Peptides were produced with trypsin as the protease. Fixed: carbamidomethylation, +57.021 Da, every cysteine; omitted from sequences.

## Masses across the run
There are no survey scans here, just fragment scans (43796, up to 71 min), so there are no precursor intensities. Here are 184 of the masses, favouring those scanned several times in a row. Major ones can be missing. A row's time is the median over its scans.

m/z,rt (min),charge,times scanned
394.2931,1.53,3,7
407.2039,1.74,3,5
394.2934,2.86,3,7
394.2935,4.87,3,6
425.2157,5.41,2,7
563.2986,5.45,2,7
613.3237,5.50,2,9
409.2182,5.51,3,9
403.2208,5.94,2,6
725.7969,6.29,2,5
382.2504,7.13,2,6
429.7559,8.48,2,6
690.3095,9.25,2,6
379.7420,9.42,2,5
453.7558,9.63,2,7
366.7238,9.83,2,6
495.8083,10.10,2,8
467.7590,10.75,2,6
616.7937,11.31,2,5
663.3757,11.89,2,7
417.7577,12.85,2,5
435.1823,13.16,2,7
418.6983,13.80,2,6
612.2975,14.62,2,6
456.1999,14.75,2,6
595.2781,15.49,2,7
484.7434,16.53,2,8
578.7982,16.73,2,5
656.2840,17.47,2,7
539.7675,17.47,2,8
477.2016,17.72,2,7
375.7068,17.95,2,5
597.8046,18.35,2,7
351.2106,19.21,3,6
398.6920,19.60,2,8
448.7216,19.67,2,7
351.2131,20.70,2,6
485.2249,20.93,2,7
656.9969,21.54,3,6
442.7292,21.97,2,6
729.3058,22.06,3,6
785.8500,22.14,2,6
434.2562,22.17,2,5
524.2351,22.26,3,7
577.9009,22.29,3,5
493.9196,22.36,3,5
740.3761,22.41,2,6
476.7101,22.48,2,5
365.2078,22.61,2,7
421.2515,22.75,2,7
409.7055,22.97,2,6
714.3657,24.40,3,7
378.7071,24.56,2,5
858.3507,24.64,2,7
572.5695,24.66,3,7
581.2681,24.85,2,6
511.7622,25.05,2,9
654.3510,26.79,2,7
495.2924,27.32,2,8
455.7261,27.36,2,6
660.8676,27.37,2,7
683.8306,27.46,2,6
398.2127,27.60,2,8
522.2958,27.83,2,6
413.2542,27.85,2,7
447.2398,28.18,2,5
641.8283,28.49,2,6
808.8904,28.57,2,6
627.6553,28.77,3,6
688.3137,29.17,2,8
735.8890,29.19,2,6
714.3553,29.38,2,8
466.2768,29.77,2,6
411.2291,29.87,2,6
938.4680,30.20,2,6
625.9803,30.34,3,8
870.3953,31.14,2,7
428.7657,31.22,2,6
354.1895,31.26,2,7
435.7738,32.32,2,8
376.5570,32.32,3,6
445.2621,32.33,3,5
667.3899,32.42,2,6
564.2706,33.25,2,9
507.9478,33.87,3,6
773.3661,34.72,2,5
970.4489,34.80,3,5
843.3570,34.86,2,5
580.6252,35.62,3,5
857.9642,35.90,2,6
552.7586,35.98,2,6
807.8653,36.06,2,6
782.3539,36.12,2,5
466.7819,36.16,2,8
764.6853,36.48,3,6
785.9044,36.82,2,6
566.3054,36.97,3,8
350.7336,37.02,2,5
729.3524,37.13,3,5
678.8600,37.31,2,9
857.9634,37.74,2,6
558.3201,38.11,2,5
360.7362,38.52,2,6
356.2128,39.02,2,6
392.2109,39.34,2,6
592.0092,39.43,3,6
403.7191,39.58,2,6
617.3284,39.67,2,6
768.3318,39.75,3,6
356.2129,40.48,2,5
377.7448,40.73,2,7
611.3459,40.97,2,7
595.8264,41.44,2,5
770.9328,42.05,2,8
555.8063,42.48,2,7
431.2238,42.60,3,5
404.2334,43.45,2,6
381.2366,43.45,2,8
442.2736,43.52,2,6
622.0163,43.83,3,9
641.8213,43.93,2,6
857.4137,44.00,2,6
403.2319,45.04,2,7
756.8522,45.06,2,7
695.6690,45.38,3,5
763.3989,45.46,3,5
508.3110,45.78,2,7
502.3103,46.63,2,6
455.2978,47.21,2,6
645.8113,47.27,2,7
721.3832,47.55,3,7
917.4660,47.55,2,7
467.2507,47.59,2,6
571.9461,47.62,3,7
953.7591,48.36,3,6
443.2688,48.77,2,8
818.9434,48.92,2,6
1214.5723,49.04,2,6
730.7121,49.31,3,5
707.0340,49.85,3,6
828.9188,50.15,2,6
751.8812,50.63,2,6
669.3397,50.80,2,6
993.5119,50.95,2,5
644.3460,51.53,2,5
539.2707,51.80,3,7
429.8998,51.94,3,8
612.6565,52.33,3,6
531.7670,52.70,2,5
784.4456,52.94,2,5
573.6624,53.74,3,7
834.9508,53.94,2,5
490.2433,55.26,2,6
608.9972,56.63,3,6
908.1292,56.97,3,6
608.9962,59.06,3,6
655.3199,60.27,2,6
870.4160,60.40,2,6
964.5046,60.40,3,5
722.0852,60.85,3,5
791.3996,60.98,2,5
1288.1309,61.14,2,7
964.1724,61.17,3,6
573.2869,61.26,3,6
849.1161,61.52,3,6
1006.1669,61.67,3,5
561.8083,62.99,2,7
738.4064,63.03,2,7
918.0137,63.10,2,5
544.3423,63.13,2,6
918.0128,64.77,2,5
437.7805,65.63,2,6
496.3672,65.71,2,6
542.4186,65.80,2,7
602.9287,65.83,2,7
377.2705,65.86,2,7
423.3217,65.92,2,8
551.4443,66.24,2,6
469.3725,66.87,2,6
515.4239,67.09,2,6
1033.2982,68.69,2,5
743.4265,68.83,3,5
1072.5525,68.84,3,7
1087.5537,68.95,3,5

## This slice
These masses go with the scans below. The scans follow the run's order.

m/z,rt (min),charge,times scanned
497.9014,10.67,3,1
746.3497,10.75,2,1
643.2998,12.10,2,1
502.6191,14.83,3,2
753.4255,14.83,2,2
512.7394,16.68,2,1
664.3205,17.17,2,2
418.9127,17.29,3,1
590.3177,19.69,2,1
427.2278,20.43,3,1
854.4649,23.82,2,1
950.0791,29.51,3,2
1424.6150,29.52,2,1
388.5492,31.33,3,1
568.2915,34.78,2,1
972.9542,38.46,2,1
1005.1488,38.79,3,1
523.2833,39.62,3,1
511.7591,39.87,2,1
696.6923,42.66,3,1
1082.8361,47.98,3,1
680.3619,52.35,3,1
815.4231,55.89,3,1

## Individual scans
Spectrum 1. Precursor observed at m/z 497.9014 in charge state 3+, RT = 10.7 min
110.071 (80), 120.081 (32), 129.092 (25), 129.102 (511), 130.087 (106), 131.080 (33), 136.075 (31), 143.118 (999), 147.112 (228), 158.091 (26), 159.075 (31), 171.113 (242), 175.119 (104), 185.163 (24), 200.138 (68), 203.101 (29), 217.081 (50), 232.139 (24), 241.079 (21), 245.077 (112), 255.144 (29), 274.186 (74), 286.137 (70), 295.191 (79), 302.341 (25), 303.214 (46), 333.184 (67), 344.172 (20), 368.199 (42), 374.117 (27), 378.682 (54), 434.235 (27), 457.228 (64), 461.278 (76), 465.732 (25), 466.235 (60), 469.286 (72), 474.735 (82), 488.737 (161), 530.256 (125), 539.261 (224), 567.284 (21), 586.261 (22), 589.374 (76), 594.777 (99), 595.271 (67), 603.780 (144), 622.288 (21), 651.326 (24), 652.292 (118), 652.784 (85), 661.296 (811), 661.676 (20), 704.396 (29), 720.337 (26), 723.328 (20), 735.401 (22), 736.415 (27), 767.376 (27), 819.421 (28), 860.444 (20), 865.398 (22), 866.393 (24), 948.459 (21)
Peak identities: y1 at 175.12, y2 at 232.14, y3 at 333.18, y4 at 461.28, y5 at 589.37, y5(2+) at 295.19, y6 at 704.40, y7 at 819.42, y8 at 948.46, y8(2+) at 474.74, y9(2+) at 539.26, y10(2+) at 603.78, y11(2+) at 661.30, b2 at 171.11, b3 at 286.14, y1-NH3 at 158.09, y8-H2O(2+) at 465.73, y8-NH3(2+) at 466.24, y9-H2O(2+) at 530.26, y10-H2O(2+) at 594.78, y10-NH3(2+) at 595.27, y11-H2O(2+) at 652.29, y11-NH3(2+) at 652.78, a2 at 143.12, int(TG-CO) at 131.08, int(TG) at 159.08, int(DE-CO) at 217.08, int(DE) at 245.08, int(DEE) at 374.12
Leading candidate: GLDEEEDDKKTGR
Match confidence: almost certain

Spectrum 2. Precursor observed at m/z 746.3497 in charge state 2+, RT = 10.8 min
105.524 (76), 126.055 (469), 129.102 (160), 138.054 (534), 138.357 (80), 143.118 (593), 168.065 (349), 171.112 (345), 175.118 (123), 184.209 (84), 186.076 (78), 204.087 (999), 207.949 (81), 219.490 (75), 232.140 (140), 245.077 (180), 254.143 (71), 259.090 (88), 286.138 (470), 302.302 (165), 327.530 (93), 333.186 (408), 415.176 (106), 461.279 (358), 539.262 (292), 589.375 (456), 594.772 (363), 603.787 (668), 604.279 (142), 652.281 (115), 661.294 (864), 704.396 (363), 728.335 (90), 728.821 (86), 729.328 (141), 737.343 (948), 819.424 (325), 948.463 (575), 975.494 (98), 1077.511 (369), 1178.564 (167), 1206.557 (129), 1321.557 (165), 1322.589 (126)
The same neutral mass as scan 1, in a different charge state and at about the same time. Recurring here: scan 1's y4, y5, y6, y7, y8, y9(2+), y10(2+) and y11(2+).
Peak identities: y1 at 175.12, y2 at 232.14, y3 at 333.19, y4 at 461.28, y5 at 589.38, y6 at 704.40, y7 at 819.42, y8 at 948.46, y9 at 1077.51, y9(2+) at 539.26, y10 at 1206.56, y10(2+) at 603.79, y11 at 1321.56, y11(2+) at 661.29, b2 at 171.11, b3 at 286.14, b4 at 415.18, y10-H2O(2+) at 594.77, y11-H2O(2+) at 652.28, a2 at 143.12, parent-H2O(2+) at 737.34, int(DE) at 245.08, int(EE) at 259.09
Leading candidate: GLDEEEDDKKTGR
Match confidence: almost certain

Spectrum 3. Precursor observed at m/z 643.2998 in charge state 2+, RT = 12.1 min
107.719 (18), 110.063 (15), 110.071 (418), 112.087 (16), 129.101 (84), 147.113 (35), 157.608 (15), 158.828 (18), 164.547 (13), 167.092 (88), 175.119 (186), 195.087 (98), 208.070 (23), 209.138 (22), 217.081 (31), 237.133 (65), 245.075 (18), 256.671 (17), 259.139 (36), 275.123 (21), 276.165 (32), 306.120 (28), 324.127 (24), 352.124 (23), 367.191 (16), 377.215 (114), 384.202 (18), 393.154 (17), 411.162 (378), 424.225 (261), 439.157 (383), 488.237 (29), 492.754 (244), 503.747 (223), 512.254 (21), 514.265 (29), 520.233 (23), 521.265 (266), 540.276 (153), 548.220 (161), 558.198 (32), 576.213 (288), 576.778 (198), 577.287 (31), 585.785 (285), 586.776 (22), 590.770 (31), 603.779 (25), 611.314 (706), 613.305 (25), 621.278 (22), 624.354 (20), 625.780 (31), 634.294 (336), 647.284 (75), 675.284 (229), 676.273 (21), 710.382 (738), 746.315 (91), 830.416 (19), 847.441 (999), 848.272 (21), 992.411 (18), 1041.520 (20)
Peak identities: y1 at 175.12, y2 at 276.17, y3 at 377.22, y4 at 540.28, y5 at 611.31, y6 at 710.38, y7 at 847.44, y7(2+) at 424.23, y8(2+) at 492.75, y9 at 1041.52, y9(2+) at 521.27, y10(2+) at 585.79, b2 at 245.08, b4 at 439.16, b5 at 576.21, b6 at 675.28, b7 at 746.32, y2-NH3 at 259.14, y7-NH3 at 830.42, y9-H2O(2+) at 512.25, y10-H2O(2+) at 576.78, a2 at 217.08, a4 at 411.16, a5 at 548.22, a6 at 647.28, parent-H2O(2+) at 634.29, int(GH-CO) at 167.09, int(GH) at 195.09, int(HV-CO) at 209.14, int(HV) at 237.13, int(HH) at 275.12, int(EGH-H2O) at 306.12, int(EGH) at 324.13, imm(H) at 110.07, imm(R-NH3) at 112.09
Leading candidate: DEGHHVAYTTR
Match confidence: almost certain

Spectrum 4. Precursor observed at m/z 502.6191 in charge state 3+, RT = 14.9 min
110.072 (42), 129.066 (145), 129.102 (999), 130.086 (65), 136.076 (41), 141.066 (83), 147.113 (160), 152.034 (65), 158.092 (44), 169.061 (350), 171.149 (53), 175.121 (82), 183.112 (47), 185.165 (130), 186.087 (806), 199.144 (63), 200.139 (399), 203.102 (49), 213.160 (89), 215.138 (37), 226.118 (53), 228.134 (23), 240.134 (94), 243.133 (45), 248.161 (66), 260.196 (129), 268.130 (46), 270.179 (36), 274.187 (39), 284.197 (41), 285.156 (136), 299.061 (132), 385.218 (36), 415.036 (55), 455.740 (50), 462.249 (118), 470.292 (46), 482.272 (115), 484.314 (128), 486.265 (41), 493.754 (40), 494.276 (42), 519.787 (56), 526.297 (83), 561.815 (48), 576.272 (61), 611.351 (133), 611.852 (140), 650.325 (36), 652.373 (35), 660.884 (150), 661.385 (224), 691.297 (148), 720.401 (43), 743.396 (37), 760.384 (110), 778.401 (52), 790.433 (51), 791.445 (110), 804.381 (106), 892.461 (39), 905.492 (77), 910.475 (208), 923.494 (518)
Peak identities: y1 at 147.11, y2 at 248.16, y3 at 385.22, y4 at 482.27, y9 at 923.49, y9(2+) at 462.25, y10(2+) at 526.30, y11(2+) at 561.82, y12(2+) at 611.35, y13(2+) at 660.88, b2 at 186.09, b3 at 285.16, y1-H2O at 129.10, y1-NH3 at 130.09, y9-H2O at 905.49, y13-NH3(2+) at 652.37, b2-NH3 at 169.06, b3-NH3 at 268.13, b8-NH3 at 720.40, a2 at 158.09, int(VVA) at 270.18, imm(H) at 110.07, y12(2+) iso1 at 611.85, y13(2+) iso1 at 661.39
Leading candidate: GQVVAKPGSVTPHTK
Match confidence: almost certain

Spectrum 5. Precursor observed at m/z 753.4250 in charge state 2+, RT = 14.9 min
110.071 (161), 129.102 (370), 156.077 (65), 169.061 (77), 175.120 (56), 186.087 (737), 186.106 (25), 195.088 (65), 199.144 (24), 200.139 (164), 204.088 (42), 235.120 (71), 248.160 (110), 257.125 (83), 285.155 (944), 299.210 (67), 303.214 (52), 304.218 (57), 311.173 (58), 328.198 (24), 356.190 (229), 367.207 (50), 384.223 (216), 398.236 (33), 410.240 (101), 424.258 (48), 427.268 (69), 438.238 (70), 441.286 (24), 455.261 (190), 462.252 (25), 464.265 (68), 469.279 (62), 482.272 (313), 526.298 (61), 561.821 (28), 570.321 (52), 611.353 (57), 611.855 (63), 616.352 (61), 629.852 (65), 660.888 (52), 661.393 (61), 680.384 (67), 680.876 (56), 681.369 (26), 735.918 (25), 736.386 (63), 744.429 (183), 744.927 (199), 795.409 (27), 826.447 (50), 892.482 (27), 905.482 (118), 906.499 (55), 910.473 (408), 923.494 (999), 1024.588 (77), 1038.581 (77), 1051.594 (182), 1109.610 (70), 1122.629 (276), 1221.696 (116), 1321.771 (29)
The same neutral mass as scan 4, in a different charge state and at about the same time. Recurring here: scan 4's y2, y4, y9, y9(2+), y10(2+), y11(2+), y12(2+) and y13(2+).
Peak identities: y2 at 248.16, y4 at 482.27, y8 at 826.45, y9 at 923.49, y9(2+) at 462.25, y10 at 1051.59, y10(2+) at 526.30, y11 at 1122.63, y11(2+) at 561.82, y12 at 1221.70, y12(2+) at 611.35, y13(2+) at 660.89, b2 at 186.09, b3 at 285.16, b4 at 384.22, b5 at 455.26, b11 at 1024.59, b13(2+) at 629.85, b14(2+) at 680.38, y1-H2O at 129.10, y3-H2O at 367.21, y4-H2O at 464.27, y9-H2O at 905.48, b2-NH3 at 169.06, b5-NH3 at 438.24, b10-NH3 at 906.50, a5 at 427.27, parent-H2O(2+) at 744.43, int(VV) at 199.14, int(AK) at 200.14, int(PH) at 235.12, int(VAK) at 299.21, imm(H) at 110.07, y12(2+) iso1 at 611.86, y13(2+) iso1 at 661.39, parent-H2O(2+) iso1 at 744.93
Leading candidate: GQVVAKPGSVTPHTK
Match confidence: almost certain

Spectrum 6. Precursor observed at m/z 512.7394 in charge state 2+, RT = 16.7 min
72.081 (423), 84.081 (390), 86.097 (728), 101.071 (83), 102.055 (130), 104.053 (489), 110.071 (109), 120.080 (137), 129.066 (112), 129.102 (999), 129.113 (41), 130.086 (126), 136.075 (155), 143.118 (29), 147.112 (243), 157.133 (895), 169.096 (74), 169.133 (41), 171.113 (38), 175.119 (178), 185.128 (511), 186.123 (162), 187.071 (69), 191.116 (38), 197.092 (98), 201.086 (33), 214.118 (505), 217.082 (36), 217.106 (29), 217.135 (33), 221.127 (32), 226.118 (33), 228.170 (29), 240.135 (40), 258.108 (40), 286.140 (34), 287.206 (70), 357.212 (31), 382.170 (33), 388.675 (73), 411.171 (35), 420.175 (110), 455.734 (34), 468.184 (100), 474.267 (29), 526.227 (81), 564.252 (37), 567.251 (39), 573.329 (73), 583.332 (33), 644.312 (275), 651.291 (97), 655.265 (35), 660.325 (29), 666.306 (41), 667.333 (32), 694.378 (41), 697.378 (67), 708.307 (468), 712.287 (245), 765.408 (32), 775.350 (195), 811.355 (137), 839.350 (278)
Peak identities: y3 at 382.17, y5 at 526.23, y6 at 655.27, y7 at 712.29, y8 at 811.36, b2 at 214.12, b2-NH3 at 197.09, a2 at 186.12, imm(V) at 72.08, imm(E) at 102.06, imm(H) at 110.07
Leading candidate: VNVGEGSHPE
Match confidence: more likely than not
Competing matches: ALMGSNM(ox)QR via the M+1 peak (less likely)
The fragments do not clearly separate these candidates.

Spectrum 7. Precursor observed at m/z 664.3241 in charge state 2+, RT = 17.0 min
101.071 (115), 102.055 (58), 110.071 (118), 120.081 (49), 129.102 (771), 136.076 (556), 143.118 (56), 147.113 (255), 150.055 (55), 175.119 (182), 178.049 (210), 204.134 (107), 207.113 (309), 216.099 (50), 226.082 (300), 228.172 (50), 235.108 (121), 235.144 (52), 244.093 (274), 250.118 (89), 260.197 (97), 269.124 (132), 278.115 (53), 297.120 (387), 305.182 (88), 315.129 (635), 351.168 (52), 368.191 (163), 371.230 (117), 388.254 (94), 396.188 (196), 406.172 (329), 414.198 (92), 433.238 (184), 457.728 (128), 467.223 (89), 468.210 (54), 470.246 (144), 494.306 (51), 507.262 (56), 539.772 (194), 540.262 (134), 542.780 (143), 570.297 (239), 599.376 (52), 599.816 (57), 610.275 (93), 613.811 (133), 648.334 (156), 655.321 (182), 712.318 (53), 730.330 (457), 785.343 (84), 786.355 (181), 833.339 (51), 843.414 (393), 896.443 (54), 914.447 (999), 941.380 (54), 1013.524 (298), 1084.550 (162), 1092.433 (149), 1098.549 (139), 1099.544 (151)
Peak identities: y1 at 147.11, y2 at 204.13, y3 at 305.18, y5 at 433.24, y6 at 570.30, y7 at 730.33, y8 at 843.41, y9 at 914.45, y9(2+) at 457.73, y10 at 1013.52, y10(2+) at 507.26, y11 at 1084.55, y11(2+) at 542.78, b2 at 244.09, b3 at 315.13, b4 at 414.20, y1-H2O at 129.10, y7-H2O at 712.32, y9-H2O at 896.44, b2-H2O at 226.08, b3-H2O at 297.12, b4-H2O at 396.19, b5-H2O at 467.22, b5-NH3 at 468.21, a1 at 102.06, a2 at 216.10, parent-H2O(2+) at 655.32, imm(H) at 110.07
Leading candidate: ENAVAICHGATGK
Match confidence: almost certain

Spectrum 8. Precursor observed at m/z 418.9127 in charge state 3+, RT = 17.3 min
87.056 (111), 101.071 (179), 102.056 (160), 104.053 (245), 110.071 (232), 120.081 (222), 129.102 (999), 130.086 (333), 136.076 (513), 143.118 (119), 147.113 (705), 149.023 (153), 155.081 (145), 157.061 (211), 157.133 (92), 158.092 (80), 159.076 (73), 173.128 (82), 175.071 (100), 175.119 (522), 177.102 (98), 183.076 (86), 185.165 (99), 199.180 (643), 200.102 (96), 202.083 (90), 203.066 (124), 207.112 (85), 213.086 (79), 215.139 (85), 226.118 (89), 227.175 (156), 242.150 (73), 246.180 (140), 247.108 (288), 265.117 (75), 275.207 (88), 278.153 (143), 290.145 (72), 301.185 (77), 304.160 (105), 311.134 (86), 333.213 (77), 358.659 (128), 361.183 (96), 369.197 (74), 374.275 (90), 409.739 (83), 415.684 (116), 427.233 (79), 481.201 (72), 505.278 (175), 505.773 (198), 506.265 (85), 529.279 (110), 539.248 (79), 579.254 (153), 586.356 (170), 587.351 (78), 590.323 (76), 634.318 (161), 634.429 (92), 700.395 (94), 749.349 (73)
Peak identities: y1 at 147.11, y2 at 275.21, y3 at 374.28, y5 at 586.36, y6 at 700.40, b2 at 227.18, y1-H2O at 129.10, y1-NH3 at 130.09, y9-H2O(2+) at 505.28, a2 at 199.18, imm(N) at 87.06, imm(Q) at 101.07
Leading candidate: LIQAQNPDVKK via the M+1 peak
Match confidence: almost certain

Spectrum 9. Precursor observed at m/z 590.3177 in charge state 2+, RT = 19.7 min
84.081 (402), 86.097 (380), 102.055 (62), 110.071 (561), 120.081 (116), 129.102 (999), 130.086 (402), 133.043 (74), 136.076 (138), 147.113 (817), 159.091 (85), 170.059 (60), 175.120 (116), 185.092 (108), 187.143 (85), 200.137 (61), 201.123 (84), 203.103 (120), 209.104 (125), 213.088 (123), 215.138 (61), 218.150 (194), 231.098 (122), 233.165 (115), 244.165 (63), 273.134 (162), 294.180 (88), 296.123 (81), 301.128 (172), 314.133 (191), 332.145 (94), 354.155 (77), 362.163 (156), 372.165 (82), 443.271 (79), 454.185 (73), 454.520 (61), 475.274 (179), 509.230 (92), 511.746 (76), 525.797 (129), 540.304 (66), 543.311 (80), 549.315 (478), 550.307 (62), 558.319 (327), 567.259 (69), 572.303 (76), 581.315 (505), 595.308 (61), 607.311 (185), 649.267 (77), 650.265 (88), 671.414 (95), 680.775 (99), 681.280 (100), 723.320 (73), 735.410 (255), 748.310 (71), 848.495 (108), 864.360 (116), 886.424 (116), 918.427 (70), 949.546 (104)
Peak identities: y1 at 147.11, y2 at 218.15, y5 at 607.31, y6 at 735.41, y7 at 848.50, y8 at 949.55, y8(2+) at 475.27, y9(2+) at 525.80, b2 at 231.10, b3 at 332.15, y1-H2O at 129.10, y1-NH3 at 130.09, y2-H2O at 200.14, y2-NH3 at 201.12, y5-CH4SO at 543.31, y8-CH4SO(2+) at 443.27, b2-H2O at 213.09, b3-H2O at 314.13, a1 at 102.06, a2 at 203.10, parent-CH4SO(2+) at 558.32, parent-H2O(2+) at 581.32, imm(K-NH3) at 84.08, imm(L/I) at 86.10
Leading candidate: ETTLKEM(ox)LAK
Match confidence: almost certain

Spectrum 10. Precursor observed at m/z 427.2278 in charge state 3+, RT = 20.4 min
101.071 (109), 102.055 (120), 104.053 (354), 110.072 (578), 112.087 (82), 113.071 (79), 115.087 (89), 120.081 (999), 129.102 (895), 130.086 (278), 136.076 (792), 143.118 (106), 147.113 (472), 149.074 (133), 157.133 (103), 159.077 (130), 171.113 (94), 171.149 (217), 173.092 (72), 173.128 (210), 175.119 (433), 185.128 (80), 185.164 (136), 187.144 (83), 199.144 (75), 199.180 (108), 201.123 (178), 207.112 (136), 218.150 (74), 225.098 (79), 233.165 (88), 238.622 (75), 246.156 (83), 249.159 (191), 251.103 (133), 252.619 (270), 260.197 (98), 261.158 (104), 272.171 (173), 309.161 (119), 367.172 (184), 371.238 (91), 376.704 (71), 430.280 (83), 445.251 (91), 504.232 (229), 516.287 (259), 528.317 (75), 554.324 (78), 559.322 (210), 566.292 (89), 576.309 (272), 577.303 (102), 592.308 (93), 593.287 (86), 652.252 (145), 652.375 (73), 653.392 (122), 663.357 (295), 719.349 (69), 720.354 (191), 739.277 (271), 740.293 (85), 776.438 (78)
Peak identities: y1 at 175.12, y2 at 246.16, y4 at 445.25, y5 at 516.29, y6 at 663.36, y7 at 776.44, b2 at 225.10, b4 at 367.17, b5 at 504.23, b5(2+) at 252.62, b6(2+) at 309.16, imm(Q) at 101.07, imm(H) at 110.07, imm(R-NH3) at 112.09, imm(F) at 120.08
Leading candidate: HSAAHLFAQAAR
Match confidence: almost certain

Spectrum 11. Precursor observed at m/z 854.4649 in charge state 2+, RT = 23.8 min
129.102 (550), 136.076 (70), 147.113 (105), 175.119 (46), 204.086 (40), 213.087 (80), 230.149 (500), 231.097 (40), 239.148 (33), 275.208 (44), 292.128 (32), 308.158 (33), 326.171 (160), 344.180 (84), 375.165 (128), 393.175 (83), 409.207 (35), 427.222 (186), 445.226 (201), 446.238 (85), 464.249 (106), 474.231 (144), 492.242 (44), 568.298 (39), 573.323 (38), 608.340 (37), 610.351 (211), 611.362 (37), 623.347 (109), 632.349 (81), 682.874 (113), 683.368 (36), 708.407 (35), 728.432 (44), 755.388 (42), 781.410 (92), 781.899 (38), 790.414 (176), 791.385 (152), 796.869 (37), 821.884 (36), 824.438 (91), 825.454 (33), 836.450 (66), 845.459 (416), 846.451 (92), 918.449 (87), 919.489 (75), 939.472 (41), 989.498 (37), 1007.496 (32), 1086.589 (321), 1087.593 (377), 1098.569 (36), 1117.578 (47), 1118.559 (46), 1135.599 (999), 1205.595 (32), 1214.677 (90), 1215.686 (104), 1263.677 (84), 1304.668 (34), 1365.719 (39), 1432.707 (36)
Peak identities: y1 at 147.11, y5 at 610.35, y7 at 824.44, y8 at 939.47, y10 at 1135.60, y10(2+) at 568.30, y11 at 1263.68, y11(2+) at 632.35, y12(2+) at 682.87, b2 at 231.10, b3 at 344.18, b4 at 445.23, b5 at 573.32, b10 at 1098.57, b14(2+) at 781.41, y1-H2O at 129.10, y10-H2O at 1117.58, y10-NH3 at 1118.56, y11-H2O(2+) at 623.35, b2-H2O at 213.09, b3-H2O at 326.17, b4-H2O at 427.22, parent-H2O(2+) at 845.46, int(TK) at 230.15, int(SK(me)YA) at 464.25, imm(Y) at 136.08
Leading candidate: ETITKPVDVDSK(me)YAK
Match confidence: highly likely

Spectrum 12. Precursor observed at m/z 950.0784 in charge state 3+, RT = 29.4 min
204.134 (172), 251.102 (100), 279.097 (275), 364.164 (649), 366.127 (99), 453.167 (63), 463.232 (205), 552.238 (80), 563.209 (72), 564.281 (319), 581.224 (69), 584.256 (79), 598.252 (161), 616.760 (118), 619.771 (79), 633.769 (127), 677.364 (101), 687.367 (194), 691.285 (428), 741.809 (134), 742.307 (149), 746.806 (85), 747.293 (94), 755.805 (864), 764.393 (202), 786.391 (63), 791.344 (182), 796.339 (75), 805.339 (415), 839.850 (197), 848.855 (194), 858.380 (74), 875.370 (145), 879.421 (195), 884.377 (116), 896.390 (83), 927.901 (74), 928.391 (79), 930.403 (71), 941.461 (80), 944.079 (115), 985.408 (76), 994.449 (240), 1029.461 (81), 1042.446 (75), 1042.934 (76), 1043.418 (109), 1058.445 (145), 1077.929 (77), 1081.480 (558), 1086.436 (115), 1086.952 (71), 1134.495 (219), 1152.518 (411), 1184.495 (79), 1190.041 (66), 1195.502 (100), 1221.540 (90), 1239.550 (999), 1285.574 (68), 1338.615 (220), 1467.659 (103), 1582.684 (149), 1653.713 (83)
Peak identities: y2 at 204.13, y3 at 364.16, y4 at 463.23, y5 at 564.28, y6 at 677.36, y7 at 764.39, y8 at 879.42, y9 at 994.45, y10 at 1081.48, y11 at 1152.52, y12 at 1239.55, y13 at 1338.62, y14 at 1467.66, y15 at 1582.68, y16 at 1653.71, y21(2+) at 1134.50, y24(2+) at 1285.57, b2 at 279.10, b3 at 366.13, b5 at 581.22, b9 at 1058.45, b10 at 1195.50, b10(2+) at 598.25, b11(2+) at 633.77, b12(2+) at 691.29, b13(2+) at 755.81, b14(2+) at 805.34, b15(2+) at 848.86, b16(2+) at 884.38, b17(2+) at 927.90, b18(2+) at 985.41, b20(2+) at 1086.44, y12-H2O at 1221.54, b5-H2O at 563.21, b13-H2O(2+) at 746.81, b13-NH3(2+) at 747.29, b14-H2O(2+) at 796.34, b15-H2O(2+) at 839.85, b16-H2O(2+) at 875.37, b20-NH3(2+) at 1077.93, b22-H2O(2+) at 1184.50, a2 at 251.10, parent-H2O(3+) at 944.08
Leading candidate: YDSSQGKYEHADEVSASDDSITVCGK
Match confidence: almost certain

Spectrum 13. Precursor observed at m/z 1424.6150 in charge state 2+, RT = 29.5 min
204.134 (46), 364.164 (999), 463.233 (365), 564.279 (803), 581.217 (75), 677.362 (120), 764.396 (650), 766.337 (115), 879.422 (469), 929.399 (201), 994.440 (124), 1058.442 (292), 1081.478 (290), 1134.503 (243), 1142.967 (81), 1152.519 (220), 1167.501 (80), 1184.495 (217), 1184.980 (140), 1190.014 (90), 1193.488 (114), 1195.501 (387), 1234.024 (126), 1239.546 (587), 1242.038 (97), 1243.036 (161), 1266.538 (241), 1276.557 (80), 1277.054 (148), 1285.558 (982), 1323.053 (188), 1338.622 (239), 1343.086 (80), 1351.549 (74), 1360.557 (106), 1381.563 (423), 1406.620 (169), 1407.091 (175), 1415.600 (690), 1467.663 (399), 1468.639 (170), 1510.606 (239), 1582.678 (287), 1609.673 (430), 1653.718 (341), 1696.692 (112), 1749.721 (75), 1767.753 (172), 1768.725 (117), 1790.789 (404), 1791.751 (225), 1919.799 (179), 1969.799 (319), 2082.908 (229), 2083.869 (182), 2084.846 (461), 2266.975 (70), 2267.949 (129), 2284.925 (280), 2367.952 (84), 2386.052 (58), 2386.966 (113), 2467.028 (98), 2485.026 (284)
The same neutral mass as scan 12, at another charge and at about the same time. Recurring here: that scan's y11, y12, y13, y14, y15, y16, y21(2+) and y24(2+).
Peak identities: y2 at 204.13, y3 at 364.16, y4 at 463.23, y5 at 564.28, y6 at 677.36, y7 at 764.40, y8 at 879.42, y9 at 994.44, y10 at 1081.48, y11 at 1152.52, y12 at 1239.55, y13 at 1338.62, y14 at 1467.66, y15 at 1582.68, y16 at 1653.72, y17 at 1790.79, y18 at 1919.80, y19 at 2082.91, y21(2+) at 1134.50, y23(2+) at 1242.04, y24(2+) at 1285.56, y25(2+) at 1343.09, b5 at 581.22, b7 at 766.34, b8 at 929.40, b9 at 1058.44, b10 at 1195.50, b11 at 1266.54, b12 at 1381.56, b13 at 1510.61, b14 at 1609.67, b15 at 1696.69, b16 at 1767.75, b18 at 1969.80, b19 at 2084.85, b21 at 2284.93, b21(2+) at 1142.97, b22(2+) at 1193.49, b23 at 2485.03, b23(2+) at 1243.04, b24(2+) at 1323.05, b25(2+) at 1351.55, y22-NH3(2+) at 1190.01, y24-H2O(2+) at 1276.56, y24-NH3(2+) at 1277.05, b16-H2O at 1749.72, b21-NH3 at 2267.95, b22-H2O at 2367.95, b22-H2O(2+) at 1184.50, b22-NH3(2+) at 1184.98, b23-H2O at 2467.03, b23-H2O(2+) at 1234.02, a10 at 1167.50, parent-H2O(2+) at 1415.60
Leading candidate: YDSSQGKYEHADEVSASDDSITVCGK
Match confidence: almost certain

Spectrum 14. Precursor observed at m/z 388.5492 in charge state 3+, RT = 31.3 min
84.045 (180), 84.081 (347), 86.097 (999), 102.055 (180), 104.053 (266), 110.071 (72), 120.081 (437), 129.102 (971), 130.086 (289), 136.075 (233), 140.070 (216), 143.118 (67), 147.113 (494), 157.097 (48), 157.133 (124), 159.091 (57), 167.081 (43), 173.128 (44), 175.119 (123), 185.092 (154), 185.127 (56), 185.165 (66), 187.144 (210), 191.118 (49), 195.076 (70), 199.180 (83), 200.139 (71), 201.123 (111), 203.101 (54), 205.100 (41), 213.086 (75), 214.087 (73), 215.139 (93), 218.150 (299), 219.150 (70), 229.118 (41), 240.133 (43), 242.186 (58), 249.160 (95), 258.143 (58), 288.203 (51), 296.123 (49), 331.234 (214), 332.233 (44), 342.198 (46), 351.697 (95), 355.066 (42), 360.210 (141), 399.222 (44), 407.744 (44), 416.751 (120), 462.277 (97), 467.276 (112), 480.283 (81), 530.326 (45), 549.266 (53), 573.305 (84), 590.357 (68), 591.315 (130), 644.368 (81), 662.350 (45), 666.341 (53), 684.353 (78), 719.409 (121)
Compared with scan 9, the neutral mass is about 16.00 Da lighter. The peaks in common include scan 9's y1 and y2. Shifted by that mass, divided by the ion's charge: that scan's y5 to 591.32, y6 to 719.41, y8(2+) to 467.28.
Peak identities: y1 at 147.11, y2 at 218.15, y3 at 331.23, y4 at 462.28, y5 at 591.32, y6 at 719.41, y6(2+) at 360.21, y7(2+) at 416.75, y8(2+) at 467.28, y1-H2O at 129.10, y1-NH3 at 130.09, y2-H2O at 200.14, y2-NH3 at 201.12, y5-H2O at 573.31, y6-NH3(2+) at 351.70, y7-H2O(2+) at 407.74, b2-H2O at 213.09, b6-H2O at 684.35, a1 at 102.06, a2 at 203.10, int(LA-CO) at 157.13, int(LA) at 185.13, int(TL-CO) at 187.14, int(TL) at 215.14, int(KE-H2O) at 240.13, int(LK) at 242.19, int(KE) at 258.14, imm(E-H2O) at 84.05, imm(K-NH3) at 84.08, imm(L/I) at 86.10, imm(M) at 104.05
Leading candidate: ETTLKEMLAK
Match confidence: almost certain

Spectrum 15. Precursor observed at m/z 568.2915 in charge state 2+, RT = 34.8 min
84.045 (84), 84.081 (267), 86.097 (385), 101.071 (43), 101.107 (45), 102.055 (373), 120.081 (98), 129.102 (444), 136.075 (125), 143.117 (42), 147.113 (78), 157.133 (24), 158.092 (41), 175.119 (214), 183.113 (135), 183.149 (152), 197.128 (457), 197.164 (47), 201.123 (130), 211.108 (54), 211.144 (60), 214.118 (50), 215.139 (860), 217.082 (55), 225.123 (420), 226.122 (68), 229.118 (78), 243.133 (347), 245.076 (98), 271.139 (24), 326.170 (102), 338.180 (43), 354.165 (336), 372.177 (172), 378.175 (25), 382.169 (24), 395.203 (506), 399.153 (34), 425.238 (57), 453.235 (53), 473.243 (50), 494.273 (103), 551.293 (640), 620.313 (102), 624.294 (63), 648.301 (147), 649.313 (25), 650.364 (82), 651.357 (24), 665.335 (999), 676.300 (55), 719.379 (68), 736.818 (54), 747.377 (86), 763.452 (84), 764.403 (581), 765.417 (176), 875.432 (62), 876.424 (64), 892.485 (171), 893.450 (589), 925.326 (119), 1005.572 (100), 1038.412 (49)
Peak identities: y1 at 175.12, y2 at 338.18, y3 at 395.20, y4 at 494.27, y5 at 551.29, y6 at 665.34, y7 at 764.40, y8 at 893.45, b2 at 243.13, b3 at 372.18, y1-NH3 at 158.09, y3-NH3 at 378.18, y6-NH3 at 648.30, y7-NH3 at 747.38, y8-H2O at 875.43, y8-NH3 at 876.42, b2-H2O at 225.12, b3-H2O at 354.17, b4-H2O at 453.24, b6-H2O at 624.29, a1 at 102.06, a2 at 215.14, int(EV-CO) at 201.12, int(EV-H2O) at 211.11, int(VN) at 214.12, int(EV) at 229.12, int(VNG) at 271.14, imm(E-H2O) at 84.05, imm(L/I) at 86.10, imm(Y) at 136.08
Leading candidate: ELEVNGVGYR
Match confidence: almost certain

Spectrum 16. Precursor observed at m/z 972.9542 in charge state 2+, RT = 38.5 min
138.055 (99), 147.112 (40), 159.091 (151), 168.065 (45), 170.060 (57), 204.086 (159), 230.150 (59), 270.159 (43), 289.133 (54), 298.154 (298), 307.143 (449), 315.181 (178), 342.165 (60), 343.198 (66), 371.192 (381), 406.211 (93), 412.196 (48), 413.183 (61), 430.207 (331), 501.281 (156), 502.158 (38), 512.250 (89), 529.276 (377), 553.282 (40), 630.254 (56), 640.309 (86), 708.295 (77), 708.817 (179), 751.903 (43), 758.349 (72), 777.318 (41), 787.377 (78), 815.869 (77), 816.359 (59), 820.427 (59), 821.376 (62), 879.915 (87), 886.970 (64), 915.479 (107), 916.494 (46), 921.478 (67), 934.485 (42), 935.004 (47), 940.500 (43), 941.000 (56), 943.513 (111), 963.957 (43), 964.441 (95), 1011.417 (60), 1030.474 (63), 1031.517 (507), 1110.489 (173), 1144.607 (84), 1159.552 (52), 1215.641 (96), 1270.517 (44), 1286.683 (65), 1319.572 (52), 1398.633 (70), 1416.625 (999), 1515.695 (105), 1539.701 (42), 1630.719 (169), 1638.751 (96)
Peak identities: y1 at 147.11, y2 at 307.14, y3 at 406.21, y4 at 553.28, y5 at 640.31, y6 at 787.38, y7 at 915.48, y9 at 1159.55, y10 at 1319.57, y11 at 1416.63, y11(2+) at 708.82, y12 at 1515.70, y12(2+) at 758.35, y13 at 1630.72, y13(2+) at 815.87, y14(2+) at 879.92, b2 at 315.18, b3 at 430.21, b4 at 529.28, b12 at 1539.70, b13 at 1638.75, y2-H2O at 289.13, b2-NH3 at 298.15, b3-H2O at 412.20, b3-NH3 at 413.18, b4-NH3 at 512.25, a4 at 501.28, parent-NH3(2+) at 964.44, int(KDV) at 343.20, int(PCED) at 502.16, int(PCEDK) at 630.25, int(PCEDKF) at 777.32, imm(W) at 159.09
Leading candidate: WKDVPCEDKFSFVCK
Match confidence: almost certain

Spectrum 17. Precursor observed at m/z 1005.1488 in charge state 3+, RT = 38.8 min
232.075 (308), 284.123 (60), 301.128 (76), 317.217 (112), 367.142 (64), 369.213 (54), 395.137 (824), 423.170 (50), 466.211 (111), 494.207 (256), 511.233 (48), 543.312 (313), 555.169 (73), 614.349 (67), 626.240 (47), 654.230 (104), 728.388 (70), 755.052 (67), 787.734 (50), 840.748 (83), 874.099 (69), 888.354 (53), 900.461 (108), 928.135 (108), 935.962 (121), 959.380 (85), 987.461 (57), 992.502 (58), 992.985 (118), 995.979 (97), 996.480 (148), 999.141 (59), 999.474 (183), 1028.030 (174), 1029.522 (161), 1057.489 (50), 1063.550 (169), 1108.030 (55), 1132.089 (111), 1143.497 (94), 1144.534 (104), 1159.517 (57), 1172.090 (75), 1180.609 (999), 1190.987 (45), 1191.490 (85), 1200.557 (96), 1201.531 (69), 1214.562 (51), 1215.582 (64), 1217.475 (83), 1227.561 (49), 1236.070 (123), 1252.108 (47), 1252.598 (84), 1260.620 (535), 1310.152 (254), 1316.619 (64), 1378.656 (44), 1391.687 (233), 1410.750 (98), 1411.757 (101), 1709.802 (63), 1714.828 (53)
Peak identities: y3 at 317.22, y5 at 543.31, y6 at 614.35, y7 at 728.39, y9 at 900.46, y10 at 1029.52, y11 at 1144.53, y12 at 1215.58, y13 at 1316.62, y17 at 1714.83, y18(2+) at 935.96, y19(2+) at 992.50, y20(2+) at 1028.03, y21(2+) at 1063.55, y22(2+) at 1132.09, y23(2+) at 1180.61, y24(2+) at 1260.62, y25(2+) at 1310.15, y26(2+) at 1391.69, b2 at 232.08, b3 at 395.14, b4 at 494.21, b5 at 654.23, b7 at 888.35, b8 at 959.38, b10 at 1143.50, b19(2+) at 1057.49, b20(2+) at 1108.03, b22(2+) at 1200.56, b23(2+) at 1236.07, y23-NH3(2+) at 1172.09, y24-NH3(2+) at 1252.11, b12-H2O at 1378.66, b23-NH3(2+) at 1227.56, a3 at 367.14, a4 at 466.21, a5 at 626.24, parent-H2O(3+) at 999.14, parent-NH3(3+) at 999.47, int(PEG) at 284.12, int(YVC) at 423.17
Leading candidate: CAYVCPHAAIRPVAMTADETANAPEGIK
Match confidence: almost certain

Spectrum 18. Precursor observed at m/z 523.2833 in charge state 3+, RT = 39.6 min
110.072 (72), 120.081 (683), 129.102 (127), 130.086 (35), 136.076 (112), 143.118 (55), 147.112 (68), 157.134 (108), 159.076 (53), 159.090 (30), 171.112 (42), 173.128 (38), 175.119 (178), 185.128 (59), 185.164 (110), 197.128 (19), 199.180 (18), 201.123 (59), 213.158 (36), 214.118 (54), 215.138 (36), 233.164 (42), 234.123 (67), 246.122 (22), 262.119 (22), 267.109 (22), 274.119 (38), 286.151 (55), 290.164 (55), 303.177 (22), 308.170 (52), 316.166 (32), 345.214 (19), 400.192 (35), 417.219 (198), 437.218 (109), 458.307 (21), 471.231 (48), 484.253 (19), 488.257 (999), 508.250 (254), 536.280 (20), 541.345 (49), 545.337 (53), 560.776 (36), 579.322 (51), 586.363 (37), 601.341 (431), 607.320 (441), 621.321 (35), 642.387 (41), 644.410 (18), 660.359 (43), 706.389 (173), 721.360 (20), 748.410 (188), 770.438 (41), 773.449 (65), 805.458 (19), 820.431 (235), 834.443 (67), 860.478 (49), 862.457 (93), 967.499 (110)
Peak identities: -
Leading candidate: no confident match

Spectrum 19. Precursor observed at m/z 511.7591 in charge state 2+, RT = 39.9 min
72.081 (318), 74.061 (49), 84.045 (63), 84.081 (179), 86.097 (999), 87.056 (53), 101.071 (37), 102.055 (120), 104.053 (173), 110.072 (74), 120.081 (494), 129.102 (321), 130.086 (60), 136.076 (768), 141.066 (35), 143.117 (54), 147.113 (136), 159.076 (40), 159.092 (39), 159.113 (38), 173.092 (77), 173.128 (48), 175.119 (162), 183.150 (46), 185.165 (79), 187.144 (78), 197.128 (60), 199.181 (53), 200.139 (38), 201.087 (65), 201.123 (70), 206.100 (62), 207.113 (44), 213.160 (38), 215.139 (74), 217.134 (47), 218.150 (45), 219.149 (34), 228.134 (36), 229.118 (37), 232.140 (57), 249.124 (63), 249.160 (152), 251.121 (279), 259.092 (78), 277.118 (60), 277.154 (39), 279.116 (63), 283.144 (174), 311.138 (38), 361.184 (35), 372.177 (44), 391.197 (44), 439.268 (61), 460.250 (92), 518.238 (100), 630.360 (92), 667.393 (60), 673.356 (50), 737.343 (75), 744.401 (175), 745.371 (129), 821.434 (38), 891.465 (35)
Peak identities: y1 at 175.12, y2 at 232.14, y3 at 361.18, y4 at 460.25, y6 at 630.36, y7 at 744.40, y8 at 891.47, b2 at 279.12, a2 at 251.12, int(LV-CO) at 185.17, int(VE-CO) at 201.12, int(LV) at 213.16, int(VE) at 229.12, imm(V) at 72.08, imm(E-H2O) at 84.05, imm(L/I) at 86.10, imm(N) at 87.06, imm(E) at 102.06, imm(M) at 104.05, imm(F) at 120.08
Leading candidate: MFNGLVEGR
Match confidence: almost certain

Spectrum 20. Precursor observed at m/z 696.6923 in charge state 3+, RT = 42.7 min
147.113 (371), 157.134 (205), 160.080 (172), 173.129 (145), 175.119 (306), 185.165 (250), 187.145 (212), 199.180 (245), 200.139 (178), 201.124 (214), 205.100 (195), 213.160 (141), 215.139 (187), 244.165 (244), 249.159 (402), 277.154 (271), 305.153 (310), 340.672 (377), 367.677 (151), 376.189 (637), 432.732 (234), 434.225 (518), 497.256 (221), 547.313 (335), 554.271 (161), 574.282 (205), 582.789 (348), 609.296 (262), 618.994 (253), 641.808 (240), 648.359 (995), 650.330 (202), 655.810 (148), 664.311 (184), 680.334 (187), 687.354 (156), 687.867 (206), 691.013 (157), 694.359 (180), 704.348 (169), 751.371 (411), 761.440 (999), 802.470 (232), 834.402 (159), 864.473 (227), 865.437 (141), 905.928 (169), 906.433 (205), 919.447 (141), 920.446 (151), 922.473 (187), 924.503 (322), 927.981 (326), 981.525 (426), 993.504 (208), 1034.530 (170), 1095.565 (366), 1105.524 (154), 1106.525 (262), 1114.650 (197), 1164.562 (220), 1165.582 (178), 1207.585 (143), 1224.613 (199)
Peak identities: y1 at 147.11, y4 at 434.23, y5 at 547.31, y6 at 648.36, y7 at 761.44, y8 at 924.50, y9 at 981.53, y10 at 1095.57, y11 at 1224.61, b5 at 609.30, b5(2+) at 305.15, b6 at 680.33, b6(2+) at 340.67, b7 at 751.37, b7(2+) at 376.19, b8(2+) at 432.73, b9 at 993.50, b9(2+) at 497.26, b10(2+) at 554.27, b11 at 1164.56, b11(2+) at 582.79, b12(2+) at 664.31, y11-NH3 at 1207.59, b7-NH3(2+) at 367.68, b11-NH3(2+) at 574.28, b12-NH3(2+) at 655.81, parent-NH3(3+) at 691.01, int(IS-CO) at 173.13, int(LT-CO) at 187.15, int(IS) at 201.12, int(LT) at 215.14, int(YL-CO) at 249.16, int(YL) at 277.15
Leading candidate: KDEVHAALENGYLTISAEK
Match confidence: almost certain

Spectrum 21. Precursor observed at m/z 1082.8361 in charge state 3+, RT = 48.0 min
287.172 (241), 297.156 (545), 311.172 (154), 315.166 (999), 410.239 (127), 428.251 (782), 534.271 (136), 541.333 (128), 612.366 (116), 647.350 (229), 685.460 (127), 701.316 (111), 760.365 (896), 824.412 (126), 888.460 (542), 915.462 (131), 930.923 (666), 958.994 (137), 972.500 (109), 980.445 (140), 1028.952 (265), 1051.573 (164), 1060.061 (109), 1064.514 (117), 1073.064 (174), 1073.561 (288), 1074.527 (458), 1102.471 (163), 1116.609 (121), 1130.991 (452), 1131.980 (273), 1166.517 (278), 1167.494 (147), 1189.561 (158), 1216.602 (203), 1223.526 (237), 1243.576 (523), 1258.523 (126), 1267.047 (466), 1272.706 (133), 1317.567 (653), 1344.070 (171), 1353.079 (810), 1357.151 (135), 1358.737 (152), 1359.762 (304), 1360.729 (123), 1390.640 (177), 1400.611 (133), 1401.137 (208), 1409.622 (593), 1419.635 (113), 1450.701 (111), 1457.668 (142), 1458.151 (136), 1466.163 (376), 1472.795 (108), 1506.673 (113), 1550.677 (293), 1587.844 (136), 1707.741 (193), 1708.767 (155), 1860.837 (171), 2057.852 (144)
Peak identities: y4 at 534.27, y6 at 760.37, y7 at 888.46, y9 at 1074.53, y10 at 1189.56, y12 at 1419.64, y13 at 1506.67, y15 at 1707.74, y18(2+) at 1028.95, y19(2+) at 1102.47, y20(2+) at 1130.99, y21(2+) at 1166.52, y22(2+) at 1223.53, y23(2+) at 1267.05, y24(2+) at 1317.57, y25(2+) at 1353.08, y26(2+) at 1409.62, y27(2+) at 1466.16, b3 at 315.17, b4 at 428.25, b5 at 541.33, b6 at 612.37, b24(2+) at 1243.58, y12-H2O(2+) at 701.32, y23-NH3(2+) at 1258.52, y25-H2O(2+) at 1344.07, y26-H2O(2+) at 1400.61, y26-NH3(2+) at 1401.14, y27-NH3(2+) at 1457.67, b3-H2O at 297.16, b4-H2O at 410.24, a3 at 287.17
Leading candidate: NTVIIATSNAGFGYESNSTEDADKPELMDR via the M+1 peak
Match confidence: almost certain

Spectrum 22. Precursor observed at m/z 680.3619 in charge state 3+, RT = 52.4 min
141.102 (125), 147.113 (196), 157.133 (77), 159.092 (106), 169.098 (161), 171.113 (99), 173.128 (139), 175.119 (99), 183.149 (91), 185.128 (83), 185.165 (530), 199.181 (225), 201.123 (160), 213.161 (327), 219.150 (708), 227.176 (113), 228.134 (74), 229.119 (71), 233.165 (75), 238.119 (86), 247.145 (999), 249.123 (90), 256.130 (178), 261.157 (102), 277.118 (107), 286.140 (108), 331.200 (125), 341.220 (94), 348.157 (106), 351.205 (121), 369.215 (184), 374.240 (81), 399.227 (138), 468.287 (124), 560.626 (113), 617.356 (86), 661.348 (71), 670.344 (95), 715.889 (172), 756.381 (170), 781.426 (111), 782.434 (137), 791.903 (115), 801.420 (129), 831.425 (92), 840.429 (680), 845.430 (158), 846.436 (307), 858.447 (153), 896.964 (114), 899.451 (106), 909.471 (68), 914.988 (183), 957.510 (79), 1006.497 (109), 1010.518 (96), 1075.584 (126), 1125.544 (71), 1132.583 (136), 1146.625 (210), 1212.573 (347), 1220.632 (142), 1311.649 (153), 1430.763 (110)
Peak identities: y1 at 147.11, y2 at 261.16, y3 at 374.24, y5 at 617.36, y7 at 909.47, y8 at 1010.52, y9 at 1125.54, y10 at 1212.57, y11 at 1311.65, y13(2+) at 756.38, y14(2+) at 791.90, y15(2+) at 840.43, y15(3+) at 560.63, y16(2+) at 896.96, b2 at 247.15, y15-H2O(2+) at 831.43, a2 at 219.15, int(PAS-H2O) at 238.12, int(PAS) at 256.13, int(IPAS) at 369.22
Leading candidate: VFIPASLVSDTYEKDLNK
Match confidence: almost certain

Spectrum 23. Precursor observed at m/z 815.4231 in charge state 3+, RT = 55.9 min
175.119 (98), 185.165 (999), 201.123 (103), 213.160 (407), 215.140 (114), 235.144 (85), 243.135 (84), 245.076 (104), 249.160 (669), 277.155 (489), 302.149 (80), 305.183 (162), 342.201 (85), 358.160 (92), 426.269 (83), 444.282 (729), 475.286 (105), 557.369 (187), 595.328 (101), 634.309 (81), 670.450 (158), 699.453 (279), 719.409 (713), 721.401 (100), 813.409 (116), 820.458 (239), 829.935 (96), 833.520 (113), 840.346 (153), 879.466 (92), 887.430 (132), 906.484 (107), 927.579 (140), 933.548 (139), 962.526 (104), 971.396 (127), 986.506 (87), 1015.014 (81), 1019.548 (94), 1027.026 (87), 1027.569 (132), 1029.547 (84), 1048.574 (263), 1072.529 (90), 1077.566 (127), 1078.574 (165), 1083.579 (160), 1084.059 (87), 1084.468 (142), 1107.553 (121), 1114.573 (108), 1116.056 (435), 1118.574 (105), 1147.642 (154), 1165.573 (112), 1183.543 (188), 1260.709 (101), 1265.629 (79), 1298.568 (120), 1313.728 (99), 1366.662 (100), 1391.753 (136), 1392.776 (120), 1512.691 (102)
Peak identities: y3 at 305.18, y5 at 475.29, y7 at 719.41, y8 at 820.46, y9 at 933.55, y10 at 1048.57, y11 at 1147.64, y12 at 1260.71, y13 at 1391.75, y18(2+) at 986.51, y19(2+) at 1015.01, y20(2+) at 1072.53, y21(2+) at 1116.06, y22(2+) at 1165.57, b2 at 213.16, b11 at 1183.54, y4-NH3(2+) at 201.12, y21-NH3(2+) at 1107.55, a2 at 185.17, int(LT) at 215.14, int(PFG) at 302.15
Leading candidate: IVSDGTDNHLMLVDLTPFGLTGK via the M+1 peak
Match confidence: almost certain

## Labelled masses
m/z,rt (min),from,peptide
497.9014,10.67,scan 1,GLDEEEDDKKTGR
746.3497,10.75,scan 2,GLDEEEDDKKTGR
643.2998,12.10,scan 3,DEGHHVAYTTR
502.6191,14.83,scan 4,GQVVAKPGSVTPHTK
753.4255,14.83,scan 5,GQVVAKPGSVTPHTK
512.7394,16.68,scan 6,VNVGEGSHPE (uncertain)
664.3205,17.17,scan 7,ENAVAICHGATGK
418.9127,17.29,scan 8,LIQAQNPDVKK via the M+1 peak
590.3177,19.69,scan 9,ETTLKEM(ox)LAK
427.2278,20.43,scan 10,HSAAHLFAQAAR
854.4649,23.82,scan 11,ETITKPVDVDSK(me)YAK
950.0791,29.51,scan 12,YDSSQGKYEHADEVSASDDSITVCGK
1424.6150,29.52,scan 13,YDSSQGKYEHADEVSASDDSITVCGK
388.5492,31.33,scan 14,ETTLKEMLAK
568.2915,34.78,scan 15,ELEVNGVGYR
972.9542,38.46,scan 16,WKDVPCEDKFSFVCK
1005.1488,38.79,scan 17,CAYVCPHAAIRPVAMTADETANAPEGIK
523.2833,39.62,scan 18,not assigned
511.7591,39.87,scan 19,MFNGLVEGR
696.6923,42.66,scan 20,KDEVHAALENGYLTISAEK
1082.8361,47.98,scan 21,NTVIIATSNAGFGYESNSTEDADKPELMDR via the M+1 peak
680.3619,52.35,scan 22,VFIPASLVSDTYEKDLNK
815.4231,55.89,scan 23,IVSDGTDNHLMLVDLTPFGLTGK via the M+1 peak